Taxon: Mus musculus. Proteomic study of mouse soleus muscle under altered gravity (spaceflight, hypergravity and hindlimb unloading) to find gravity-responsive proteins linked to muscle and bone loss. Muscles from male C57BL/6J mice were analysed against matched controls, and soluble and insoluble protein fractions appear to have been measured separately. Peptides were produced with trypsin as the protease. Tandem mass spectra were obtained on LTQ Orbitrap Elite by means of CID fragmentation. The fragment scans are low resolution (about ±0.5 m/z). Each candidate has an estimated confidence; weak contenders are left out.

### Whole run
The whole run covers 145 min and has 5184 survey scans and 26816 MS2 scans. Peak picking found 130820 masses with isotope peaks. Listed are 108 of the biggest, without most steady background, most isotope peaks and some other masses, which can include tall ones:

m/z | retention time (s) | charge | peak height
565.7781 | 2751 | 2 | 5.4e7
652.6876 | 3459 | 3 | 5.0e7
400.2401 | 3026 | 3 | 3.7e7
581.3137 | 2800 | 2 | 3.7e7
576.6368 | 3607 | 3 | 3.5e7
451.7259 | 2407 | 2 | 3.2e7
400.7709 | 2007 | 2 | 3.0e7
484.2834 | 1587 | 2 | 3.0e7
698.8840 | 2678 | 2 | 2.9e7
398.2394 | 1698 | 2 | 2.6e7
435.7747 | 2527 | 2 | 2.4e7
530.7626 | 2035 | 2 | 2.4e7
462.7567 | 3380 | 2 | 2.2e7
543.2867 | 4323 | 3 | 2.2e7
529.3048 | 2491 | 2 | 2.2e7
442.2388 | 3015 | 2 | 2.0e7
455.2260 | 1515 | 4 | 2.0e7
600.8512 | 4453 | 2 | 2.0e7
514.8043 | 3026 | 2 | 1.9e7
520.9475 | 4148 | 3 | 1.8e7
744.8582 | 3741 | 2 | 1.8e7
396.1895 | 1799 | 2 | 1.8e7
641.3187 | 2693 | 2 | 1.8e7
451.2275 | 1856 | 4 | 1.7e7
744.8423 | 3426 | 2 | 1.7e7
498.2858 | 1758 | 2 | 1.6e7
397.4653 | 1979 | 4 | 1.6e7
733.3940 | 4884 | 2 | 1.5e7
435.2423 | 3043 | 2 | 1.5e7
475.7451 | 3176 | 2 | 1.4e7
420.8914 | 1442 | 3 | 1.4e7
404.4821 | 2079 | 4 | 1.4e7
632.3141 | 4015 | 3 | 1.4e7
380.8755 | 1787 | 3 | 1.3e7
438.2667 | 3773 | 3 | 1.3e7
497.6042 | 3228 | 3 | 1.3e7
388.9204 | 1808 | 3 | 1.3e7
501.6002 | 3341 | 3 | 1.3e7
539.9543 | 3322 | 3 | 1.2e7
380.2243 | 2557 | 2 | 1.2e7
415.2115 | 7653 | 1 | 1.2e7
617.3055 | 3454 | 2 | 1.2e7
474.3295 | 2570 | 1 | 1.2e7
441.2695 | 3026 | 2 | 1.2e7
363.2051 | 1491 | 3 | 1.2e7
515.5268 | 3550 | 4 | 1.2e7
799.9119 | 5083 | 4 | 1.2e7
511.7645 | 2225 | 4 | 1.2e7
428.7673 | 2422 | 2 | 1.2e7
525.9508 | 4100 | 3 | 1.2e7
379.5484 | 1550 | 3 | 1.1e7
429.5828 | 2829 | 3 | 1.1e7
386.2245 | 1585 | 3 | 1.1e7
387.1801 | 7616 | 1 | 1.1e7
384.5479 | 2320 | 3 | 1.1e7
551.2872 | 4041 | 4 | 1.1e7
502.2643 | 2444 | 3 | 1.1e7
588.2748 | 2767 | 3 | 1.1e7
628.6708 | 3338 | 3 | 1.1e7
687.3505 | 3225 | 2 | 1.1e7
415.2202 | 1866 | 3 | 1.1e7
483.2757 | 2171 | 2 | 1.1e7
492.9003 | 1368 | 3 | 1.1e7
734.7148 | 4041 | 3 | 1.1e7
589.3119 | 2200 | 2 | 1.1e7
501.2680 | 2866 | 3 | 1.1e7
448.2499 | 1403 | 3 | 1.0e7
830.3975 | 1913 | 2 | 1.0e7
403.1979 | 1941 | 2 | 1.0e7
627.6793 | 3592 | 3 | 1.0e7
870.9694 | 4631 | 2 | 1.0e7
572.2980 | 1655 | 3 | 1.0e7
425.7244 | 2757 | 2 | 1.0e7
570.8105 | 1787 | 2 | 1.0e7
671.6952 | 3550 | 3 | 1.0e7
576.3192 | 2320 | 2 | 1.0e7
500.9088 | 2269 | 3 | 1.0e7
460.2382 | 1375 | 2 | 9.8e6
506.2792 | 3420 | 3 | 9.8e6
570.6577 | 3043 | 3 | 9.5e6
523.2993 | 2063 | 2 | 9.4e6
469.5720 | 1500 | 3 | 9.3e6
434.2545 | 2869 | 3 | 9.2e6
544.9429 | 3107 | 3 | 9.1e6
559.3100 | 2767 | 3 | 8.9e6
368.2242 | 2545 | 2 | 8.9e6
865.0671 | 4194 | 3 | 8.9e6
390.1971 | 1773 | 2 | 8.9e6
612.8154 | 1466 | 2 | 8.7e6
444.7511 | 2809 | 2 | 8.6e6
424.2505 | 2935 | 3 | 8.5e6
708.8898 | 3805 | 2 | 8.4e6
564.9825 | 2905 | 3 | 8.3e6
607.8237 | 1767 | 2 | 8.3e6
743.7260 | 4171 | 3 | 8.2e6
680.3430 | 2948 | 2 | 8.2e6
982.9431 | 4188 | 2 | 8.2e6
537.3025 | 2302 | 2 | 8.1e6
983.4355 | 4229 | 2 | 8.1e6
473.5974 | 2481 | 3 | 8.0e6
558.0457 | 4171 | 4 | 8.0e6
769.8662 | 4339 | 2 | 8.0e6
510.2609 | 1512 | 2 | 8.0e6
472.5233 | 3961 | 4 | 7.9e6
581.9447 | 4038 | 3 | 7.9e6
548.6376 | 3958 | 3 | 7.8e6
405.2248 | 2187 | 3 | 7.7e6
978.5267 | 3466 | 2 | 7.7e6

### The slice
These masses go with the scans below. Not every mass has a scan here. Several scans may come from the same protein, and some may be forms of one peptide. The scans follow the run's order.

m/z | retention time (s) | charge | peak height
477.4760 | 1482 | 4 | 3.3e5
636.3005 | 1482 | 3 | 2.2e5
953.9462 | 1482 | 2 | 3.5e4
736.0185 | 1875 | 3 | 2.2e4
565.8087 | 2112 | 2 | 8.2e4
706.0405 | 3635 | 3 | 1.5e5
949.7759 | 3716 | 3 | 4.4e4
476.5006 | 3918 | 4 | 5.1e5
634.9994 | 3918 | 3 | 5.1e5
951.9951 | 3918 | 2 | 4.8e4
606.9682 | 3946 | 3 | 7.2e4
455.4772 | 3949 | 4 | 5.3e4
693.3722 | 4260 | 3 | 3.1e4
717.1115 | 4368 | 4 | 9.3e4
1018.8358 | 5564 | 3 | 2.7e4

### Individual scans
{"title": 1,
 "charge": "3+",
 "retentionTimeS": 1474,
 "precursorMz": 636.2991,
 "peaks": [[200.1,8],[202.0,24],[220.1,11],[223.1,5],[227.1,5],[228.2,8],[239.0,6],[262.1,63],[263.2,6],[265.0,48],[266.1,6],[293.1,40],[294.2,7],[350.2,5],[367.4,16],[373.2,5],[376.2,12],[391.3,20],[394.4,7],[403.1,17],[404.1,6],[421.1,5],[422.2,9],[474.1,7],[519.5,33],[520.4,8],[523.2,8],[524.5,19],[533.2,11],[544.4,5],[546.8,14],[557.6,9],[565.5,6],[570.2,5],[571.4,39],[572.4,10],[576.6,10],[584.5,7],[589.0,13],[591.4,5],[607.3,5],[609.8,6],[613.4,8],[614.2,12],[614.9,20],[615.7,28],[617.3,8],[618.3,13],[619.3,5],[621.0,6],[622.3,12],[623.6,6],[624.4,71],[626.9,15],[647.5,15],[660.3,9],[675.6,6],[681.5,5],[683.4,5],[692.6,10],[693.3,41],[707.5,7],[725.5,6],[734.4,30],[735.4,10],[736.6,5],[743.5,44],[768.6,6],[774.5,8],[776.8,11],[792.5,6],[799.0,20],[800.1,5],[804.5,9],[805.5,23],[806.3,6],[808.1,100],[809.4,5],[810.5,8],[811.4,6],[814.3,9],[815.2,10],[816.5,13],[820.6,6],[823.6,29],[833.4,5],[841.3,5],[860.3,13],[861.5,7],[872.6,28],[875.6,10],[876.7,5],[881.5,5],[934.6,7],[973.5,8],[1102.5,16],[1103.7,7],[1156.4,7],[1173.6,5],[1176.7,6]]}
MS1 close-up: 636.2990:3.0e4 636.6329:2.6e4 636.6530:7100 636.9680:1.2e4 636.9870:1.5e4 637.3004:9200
Rank 1: YEETHAELEASQKESR
Probability: 99%
From: Myosin-1 (Myh1, Q5SX40)
Ions assigned:
262.1: y2
265.0: a2
293.1: b2
373.2: y3-H2O
391.3: y3
422.2: b3
519.5: y4
520.4: y4 isotope
523.2: b4
524.5: y9++
589.0: y10++
624.4: y11++
647.5: y5
660.3: b5
693.3: y12++
734.4: y6
735.4: y6 isotope
743.5: y13++
799.0: y14-H2O++
805.5: y7
806.3: y7 isotope
808.1: y14++
823.6: b14++
860.3: b7
861.5: b7 isotope
872.6: y15++
934.6: y8
973.5: b8
1102.5: b9
1103.7: b9 isotope
1173.6: b10
1176.7: y10

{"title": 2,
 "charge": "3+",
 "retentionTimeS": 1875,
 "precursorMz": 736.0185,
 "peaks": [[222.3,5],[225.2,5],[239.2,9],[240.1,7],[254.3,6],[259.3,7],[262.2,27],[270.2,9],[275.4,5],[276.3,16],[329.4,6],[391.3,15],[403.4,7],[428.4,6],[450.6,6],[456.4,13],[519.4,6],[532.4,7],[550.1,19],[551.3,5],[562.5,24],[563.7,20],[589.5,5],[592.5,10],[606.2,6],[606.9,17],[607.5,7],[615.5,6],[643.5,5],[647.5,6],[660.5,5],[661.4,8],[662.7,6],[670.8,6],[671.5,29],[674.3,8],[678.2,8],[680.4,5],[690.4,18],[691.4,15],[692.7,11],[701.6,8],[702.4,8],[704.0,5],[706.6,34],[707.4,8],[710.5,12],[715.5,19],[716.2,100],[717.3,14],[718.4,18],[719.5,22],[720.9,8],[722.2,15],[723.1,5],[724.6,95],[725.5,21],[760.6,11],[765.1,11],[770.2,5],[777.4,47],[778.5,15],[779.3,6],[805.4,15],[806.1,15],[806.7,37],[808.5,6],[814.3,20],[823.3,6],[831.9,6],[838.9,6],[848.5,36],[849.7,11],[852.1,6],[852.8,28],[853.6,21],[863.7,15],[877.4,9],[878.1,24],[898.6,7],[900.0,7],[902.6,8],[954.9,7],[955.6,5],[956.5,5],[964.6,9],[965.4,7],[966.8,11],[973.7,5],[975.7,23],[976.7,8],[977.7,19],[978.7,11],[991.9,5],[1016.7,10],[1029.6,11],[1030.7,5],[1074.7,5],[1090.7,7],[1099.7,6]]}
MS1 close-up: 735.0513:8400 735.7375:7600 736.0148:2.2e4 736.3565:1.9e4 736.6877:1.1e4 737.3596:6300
Rank 1: QKYEETHAELEASQK[Carbamyl]ESR
Probability: 90%
From: Myosin-1 (Myh1, Q5SX40)
Ions assigned:
239.2: b2-H2O
262.2: y2
391.3: y3
562.5: y4
615.5: b10++
690.4: y5
706.6: b12-H2O++
715.5: b12++
765.1: y13++
777.4: y6
778.5: y6 isotope
848.5: y7
975.7: y16++
977.7: y8
978.7: y8 isotope
1016.7: b17++
1090.7: y9

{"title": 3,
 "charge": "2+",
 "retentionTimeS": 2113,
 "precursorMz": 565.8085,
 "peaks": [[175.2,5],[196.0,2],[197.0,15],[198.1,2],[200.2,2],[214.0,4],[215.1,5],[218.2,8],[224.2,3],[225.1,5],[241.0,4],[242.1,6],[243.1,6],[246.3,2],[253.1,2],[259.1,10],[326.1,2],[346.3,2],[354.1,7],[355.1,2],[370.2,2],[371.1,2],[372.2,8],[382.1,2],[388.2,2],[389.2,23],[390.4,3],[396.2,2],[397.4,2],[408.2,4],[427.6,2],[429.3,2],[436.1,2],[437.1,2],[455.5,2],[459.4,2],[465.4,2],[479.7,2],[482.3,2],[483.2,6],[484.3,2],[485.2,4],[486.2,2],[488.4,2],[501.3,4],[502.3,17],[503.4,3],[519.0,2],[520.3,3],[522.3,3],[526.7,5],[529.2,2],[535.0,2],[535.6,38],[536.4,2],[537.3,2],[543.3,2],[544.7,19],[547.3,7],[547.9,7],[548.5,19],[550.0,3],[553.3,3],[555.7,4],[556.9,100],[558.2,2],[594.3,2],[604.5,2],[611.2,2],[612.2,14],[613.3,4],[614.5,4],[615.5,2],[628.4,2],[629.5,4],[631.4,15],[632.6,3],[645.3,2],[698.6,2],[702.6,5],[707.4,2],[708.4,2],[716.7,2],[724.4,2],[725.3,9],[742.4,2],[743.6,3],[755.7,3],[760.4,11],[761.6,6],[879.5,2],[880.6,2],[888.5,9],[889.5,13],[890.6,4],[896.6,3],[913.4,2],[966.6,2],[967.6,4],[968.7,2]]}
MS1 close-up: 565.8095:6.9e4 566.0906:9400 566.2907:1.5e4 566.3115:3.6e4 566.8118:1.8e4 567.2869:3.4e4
Rank 1: QLEEEIK[Carbamyl]AK
Probability: 90%
From: Myosin-1 (Myh1, Q5SX40)
Ions assigned:
200.2: y2-H2O
218.2: y2
224.2: b2-H2O
225.1: b2-NH3
242.1: b2
354.1: b3-NH3
355.1: b3-NH3 isotope
389.2: y3
483.2: b4-NH3
502.3: y4
503.4: y4 isotope
556.9: prec-H2O++
612.2: b5-NH3
631.4: y5
632.6: y5 isotope
725.3: b6-NH3
760.4: y6
761.6: y6 isotope
889.5: y7
890.6: y7 isotope

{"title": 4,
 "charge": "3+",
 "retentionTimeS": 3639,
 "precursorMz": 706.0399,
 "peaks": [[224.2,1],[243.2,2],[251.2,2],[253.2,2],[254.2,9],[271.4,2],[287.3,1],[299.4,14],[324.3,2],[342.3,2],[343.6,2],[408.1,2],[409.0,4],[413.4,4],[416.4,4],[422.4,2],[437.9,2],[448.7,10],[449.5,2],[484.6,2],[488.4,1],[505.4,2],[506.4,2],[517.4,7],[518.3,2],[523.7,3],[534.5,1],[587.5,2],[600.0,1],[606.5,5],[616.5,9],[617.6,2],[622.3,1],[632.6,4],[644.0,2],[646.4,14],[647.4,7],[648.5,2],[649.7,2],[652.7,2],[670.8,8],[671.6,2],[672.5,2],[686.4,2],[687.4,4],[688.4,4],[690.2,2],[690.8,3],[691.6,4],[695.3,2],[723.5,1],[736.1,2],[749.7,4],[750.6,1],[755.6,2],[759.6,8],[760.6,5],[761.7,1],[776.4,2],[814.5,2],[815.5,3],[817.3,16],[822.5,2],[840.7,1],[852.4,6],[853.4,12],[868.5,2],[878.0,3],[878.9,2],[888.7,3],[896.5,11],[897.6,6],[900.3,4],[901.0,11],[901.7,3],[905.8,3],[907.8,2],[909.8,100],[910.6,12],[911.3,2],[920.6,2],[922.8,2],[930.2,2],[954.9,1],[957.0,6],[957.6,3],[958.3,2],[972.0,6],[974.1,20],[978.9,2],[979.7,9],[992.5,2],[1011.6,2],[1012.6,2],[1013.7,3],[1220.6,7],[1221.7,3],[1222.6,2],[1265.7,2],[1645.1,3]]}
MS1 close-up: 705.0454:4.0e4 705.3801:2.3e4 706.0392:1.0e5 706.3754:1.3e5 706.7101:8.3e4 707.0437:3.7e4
Rank 1: [Carbamidomethyl]-IKNAYEESLDHLETLKR
Probability: 40%
Alternative assignments: IK[Carbamidomethyl]NAYEESLDHLETLKR (30%)
From: Myosin-1 (Myh1, Q5SX40), if the peptide is right
Ions assigned for the first candidate:
299.4: b2
413.4: b3
416.4: y3
448.7: y7++
517.4: y4
518.3: y4 isotope
606.5: y10++
646.4: y5
736.1: b12++
759.6: y6
760.6: y6 isotope
776.4: b6
817.3: y13++
852.4: y14++
896.5: y7
897.6: y7 isotope
909.8: y15++
992.5: b8
1011.6: y8
1220.6: b10
1221.7: b10 isotope

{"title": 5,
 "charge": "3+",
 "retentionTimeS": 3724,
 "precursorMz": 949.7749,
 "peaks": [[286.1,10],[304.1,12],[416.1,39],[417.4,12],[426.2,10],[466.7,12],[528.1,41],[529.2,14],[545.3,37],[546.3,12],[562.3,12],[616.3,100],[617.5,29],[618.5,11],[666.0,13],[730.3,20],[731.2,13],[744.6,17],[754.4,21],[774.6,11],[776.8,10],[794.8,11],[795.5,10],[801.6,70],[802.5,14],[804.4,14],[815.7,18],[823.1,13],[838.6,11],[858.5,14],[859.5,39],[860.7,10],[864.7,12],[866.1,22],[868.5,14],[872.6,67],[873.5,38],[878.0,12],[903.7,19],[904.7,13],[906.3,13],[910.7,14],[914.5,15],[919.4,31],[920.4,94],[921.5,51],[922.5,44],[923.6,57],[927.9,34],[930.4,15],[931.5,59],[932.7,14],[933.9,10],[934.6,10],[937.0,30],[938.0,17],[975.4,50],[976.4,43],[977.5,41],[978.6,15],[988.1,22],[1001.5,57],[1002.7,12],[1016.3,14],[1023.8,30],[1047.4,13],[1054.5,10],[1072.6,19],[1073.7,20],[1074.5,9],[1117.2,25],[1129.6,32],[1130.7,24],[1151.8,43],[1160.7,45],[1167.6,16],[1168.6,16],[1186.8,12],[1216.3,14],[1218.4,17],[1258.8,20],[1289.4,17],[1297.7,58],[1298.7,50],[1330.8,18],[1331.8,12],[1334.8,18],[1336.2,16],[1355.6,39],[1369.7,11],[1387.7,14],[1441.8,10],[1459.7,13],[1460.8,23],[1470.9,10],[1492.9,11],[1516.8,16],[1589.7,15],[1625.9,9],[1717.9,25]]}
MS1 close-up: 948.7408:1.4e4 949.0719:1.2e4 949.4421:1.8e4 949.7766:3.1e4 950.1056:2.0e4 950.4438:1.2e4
Rank 1: HDC[Carbamidomethyl]DLLREQYEEEQEAK[Carboxymethyl]AELQR
Probability: 75%
From: Myosin-1 (Myh1, Q5SX40) (or a close relative), if the peptide is right
Ions assigned:
416.1: y3
528.1: b4
529.2: b4 isotope
545.3: y4
546.3: y4 isotope
616.3: y5
617.5: y5 isotope
666.0: b10++
730.3: b11++
754.4: b6
794.8: b12++
802.5: y6
859.5: b13++
914.5: b14-H2O++
923.6: b14++
988.1: b15++
1047.4: y16++
1151.8: b18++ or y18-H2O++
1160.7: y18++
1167.6: b9
1218.4: y19++
1355.6: y21++
1459.7: b11

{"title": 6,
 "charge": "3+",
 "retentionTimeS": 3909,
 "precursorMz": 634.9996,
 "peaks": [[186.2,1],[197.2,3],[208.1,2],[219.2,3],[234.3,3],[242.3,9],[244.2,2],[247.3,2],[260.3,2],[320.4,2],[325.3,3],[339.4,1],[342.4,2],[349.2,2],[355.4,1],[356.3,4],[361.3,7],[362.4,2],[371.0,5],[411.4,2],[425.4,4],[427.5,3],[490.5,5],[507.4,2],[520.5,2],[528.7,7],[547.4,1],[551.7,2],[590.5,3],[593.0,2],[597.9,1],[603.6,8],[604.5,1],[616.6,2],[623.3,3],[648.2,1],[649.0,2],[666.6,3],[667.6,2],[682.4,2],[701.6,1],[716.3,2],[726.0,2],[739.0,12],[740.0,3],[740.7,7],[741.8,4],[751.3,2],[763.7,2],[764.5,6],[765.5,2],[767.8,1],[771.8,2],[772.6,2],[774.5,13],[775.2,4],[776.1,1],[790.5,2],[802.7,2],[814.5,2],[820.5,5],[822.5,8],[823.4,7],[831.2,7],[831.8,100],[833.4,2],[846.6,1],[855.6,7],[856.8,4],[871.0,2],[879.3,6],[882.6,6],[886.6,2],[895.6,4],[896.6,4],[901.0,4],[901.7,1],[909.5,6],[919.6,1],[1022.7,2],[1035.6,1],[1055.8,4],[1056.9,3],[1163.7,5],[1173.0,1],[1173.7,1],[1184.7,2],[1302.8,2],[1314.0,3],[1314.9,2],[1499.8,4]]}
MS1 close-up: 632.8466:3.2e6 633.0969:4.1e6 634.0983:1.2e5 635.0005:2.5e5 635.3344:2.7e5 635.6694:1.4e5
Rank 1: IKNAYEESLDHLETLK
Probability: 99%
From: Myosin-1 (Myh1, Q5SX40)
Ions assigned:
242.3: b2
356.3: b3
361.3: y3
362.4: y3 isotope
371.0: y6++
427.5: b4
490.5: y4
528.7: y9++
590.5: b5
593.0: y10++
603.6: y5
604.5: y5 isotope
739.0: y12++
740.7: y6
741.8: y6 isotope
774.5: y13++
820.5: a7
831.8: y14++
855.6: y7
879.3: b15++
895.6: y15++
1055.8: y9
1056.9: y9 isotope
1163.7: b10

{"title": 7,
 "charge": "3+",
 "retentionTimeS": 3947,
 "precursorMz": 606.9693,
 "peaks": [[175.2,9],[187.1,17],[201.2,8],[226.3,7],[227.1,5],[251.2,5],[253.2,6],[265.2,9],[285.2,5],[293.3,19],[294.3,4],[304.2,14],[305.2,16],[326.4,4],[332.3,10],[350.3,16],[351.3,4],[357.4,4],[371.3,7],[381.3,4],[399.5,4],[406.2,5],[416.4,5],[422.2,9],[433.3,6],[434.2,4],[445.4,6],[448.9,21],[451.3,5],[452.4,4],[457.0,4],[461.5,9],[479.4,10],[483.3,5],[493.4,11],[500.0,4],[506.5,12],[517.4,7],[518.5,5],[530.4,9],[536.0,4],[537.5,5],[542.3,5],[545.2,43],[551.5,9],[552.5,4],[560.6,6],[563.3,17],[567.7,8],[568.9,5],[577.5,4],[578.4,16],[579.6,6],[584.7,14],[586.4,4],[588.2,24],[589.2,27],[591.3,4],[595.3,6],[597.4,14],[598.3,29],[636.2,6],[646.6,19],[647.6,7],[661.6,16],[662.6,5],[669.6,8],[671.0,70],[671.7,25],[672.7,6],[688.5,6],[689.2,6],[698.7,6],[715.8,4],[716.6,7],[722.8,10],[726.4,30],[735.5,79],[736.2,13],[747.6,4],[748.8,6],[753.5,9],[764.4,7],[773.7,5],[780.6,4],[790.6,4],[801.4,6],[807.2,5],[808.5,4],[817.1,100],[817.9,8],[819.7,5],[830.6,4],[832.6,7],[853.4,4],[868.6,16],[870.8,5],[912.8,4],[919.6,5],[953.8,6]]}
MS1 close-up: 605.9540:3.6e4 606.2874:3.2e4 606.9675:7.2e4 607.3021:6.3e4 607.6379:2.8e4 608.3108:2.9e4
Rank 1: N[Deamidated]AYEESLDHLETLKR
Probability: 95%
From: Myosin-1 (Myh1, Q5SX40)
Ions assigned:
175.2: y1
187.1: b2
332.3: b3-H2O or y8-H2O+++
350.3: b3
351.3: b3 isotope
416.4: y3
448.9: y7++
479.4: b4
506.5: y8++
517.4: y4
545.2: y13+++
578.4: b10-H2O++
646.6: y5
647.6: y5 isotope
671.0: y11++
735.5: y12++
817.1: y13++

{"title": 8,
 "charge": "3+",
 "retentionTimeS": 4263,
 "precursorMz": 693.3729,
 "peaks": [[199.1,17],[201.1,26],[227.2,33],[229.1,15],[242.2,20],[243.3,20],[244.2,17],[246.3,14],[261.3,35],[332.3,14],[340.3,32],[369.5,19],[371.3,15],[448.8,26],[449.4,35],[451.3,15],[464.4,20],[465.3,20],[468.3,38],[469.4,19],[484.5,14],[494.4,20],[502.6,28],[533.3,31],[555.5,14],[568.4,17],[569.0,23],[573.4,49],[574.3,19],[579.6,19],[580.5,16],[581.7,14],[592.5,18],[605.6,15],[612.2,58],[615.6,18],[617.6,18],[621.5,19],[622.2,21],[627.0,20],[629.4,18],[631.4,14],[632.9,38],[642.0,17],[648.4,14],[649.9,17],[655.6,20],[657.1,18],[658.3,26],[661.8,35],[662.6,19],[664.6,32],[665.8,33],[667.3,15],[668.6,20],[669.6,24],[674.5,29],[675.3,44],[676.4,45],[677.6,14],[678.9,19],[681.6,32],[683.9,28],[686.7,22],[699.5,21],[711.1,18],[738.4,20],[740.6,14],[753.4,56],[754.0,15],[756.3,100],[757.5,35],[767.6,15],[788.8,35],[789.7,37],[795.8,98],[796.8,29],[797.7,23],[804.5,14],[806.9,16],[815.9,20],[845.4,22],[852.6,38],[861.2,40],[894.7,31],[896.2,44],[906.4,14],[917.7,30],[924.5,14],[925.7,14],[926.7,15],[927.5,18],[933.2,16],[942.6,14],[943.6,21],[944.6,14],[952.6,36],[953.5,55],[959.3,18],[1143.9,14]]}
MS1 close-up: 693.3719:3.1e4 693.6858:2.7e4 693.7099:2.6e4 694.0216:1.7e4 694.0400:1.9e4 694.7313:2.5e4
Rank 1: [Carbamidomethyl]-DLQHRLDEAEQLALKGGK
Probability: 20%
Alternative assignments: DLQHRLD[Carbamidomethyl]EAEQLALKGGK (20%); DLQHRLD[Carbamidomethyl]EAEQIALKGGK (20%); DLQH[Carbamidomethyl]RLDEAEQLALKGGK (10%)
From: Myosin-1 (Myh1, Q5SX40) (or a close relative), if the peptide is right
Ions assigned for the first candidate:
261.3: y3
468.3: b7++
568.4: b9++
573.4: y6
574.3: y6 isotope
632.9: b10++
686.7: y13++ or y7
753.4: b12++
788.8: b13++
845.4: b14++
943.6: y9
944.6: y9 isotope
953.5: y17++

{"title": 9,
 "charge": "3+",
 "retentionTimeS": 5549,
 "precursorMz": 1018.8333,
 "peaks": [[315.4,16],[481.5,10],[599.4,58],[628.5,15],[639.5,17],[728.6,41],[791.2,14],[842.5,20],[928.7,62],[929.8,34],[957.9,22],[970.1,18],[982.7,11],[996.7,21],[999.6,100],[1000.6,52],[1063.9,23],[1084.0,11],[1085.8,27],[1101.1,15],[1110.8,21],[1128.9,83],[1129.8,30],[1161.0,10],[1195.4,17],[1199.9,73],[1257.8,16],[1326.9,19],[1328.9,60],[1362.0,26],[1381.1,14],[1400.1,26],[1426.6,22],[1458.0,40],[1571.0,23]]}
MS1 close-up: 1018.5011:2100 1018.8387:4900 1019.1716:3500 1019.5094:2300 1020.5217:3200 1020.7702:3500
Rank 1: KQIEQ[Deamidated]EKSELQAALEEAEASLEHEEGK
Probability: 30%
Alternative assignments: KQIEQEKSELQ[Deamidated]AALEEAEASLEHEEGK (30%); KQ[Deamidated]IEQEKSELQAALEEAEASLEHEEGK (25%); KQIEQEKSELQAALEEAEASLEHEEGK as its M+1 isotope (5%)
From: Myosin-1 (Myh1, Q5SX40)
Ions assigned for the first candidate:
481.5: b4-H2O
599.4: y5
628.5: b5
728.6: y6
928.7: y8
929.8: y8 isotope
982.7: y9-NH3
999.6: y9
1000.6: y9 isotope
1085.8: y20++
1110.8: y10-H2O
1128.9: y10
1129.8: y10 isotope
1199.9: y11
1328.9: y12
1362.0: b24++
1400.1: y25++
1426.6: b25++
1458.0: y13
1571.0: y14

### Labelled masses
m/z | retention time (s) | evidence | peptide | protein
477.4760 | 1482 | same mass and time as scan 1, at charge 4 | YEETHAELEASQKESR | Myh1
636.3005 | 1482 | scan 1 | YEETHAELEASQKESR | Myh1
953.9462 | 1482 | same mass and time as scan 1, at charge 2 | YEETHAELEASQKESR | Myh1
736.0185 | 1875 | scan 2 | QKYEETHAELEASQK[Carbamyl]ESR | Myh1
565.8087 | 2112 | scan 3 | QLEEEIK[Carbamyl]AK | Myh1
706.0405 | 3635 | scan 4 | [Carbamidomethyl]-IKNAYEESLDHLETLKR (only a guess) | Myh1, if the peptide is right
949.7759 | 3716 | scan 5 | HDC[Carbamidomethyl]DLLREQYEEEQEAK[Carboxymethyl]AELQR (uncertain) | Myh1 (or a close relative), if the peptide is right
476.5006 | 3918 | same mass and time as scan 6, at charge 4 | IKNAYEESLDHLETLK | Myh1
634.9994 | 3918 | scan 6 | IKNAYEESLDHLETLK | Myh1
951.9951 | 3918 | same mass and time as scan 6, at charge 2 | IKNAYEESLDHLETLK | Myh1
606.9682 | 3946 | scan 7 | N[Deamidated]AYEESLDHLETLKR | Myh1
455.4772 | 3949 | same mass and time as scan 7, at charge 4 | N[Deamidated]AYEESLDHLETLKR | Myh1
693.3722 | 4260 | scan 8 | [Carbamidomethyl]-DLQHRLDEAEQLALKGGK (only a guess) | Myh1 (or a close relative), if the peptide is right
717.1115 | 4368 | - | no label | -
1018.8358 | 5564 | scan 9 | KQIEQ[Deamidated]EKSELQAALEEAEASLEHEEGK (modification uncertain) | Myh1

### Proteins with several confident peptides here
- Scans 1, 2, 3, 6, 7 and 9: 6 peptides of Myosin-1 (Myh1, Q5SX40). These scans cover residues 1325-1333, 1465-1482, 1491-1507 and 1538-1564 of its 1942 residues. Scans 4, 5 and 8 may belong here too.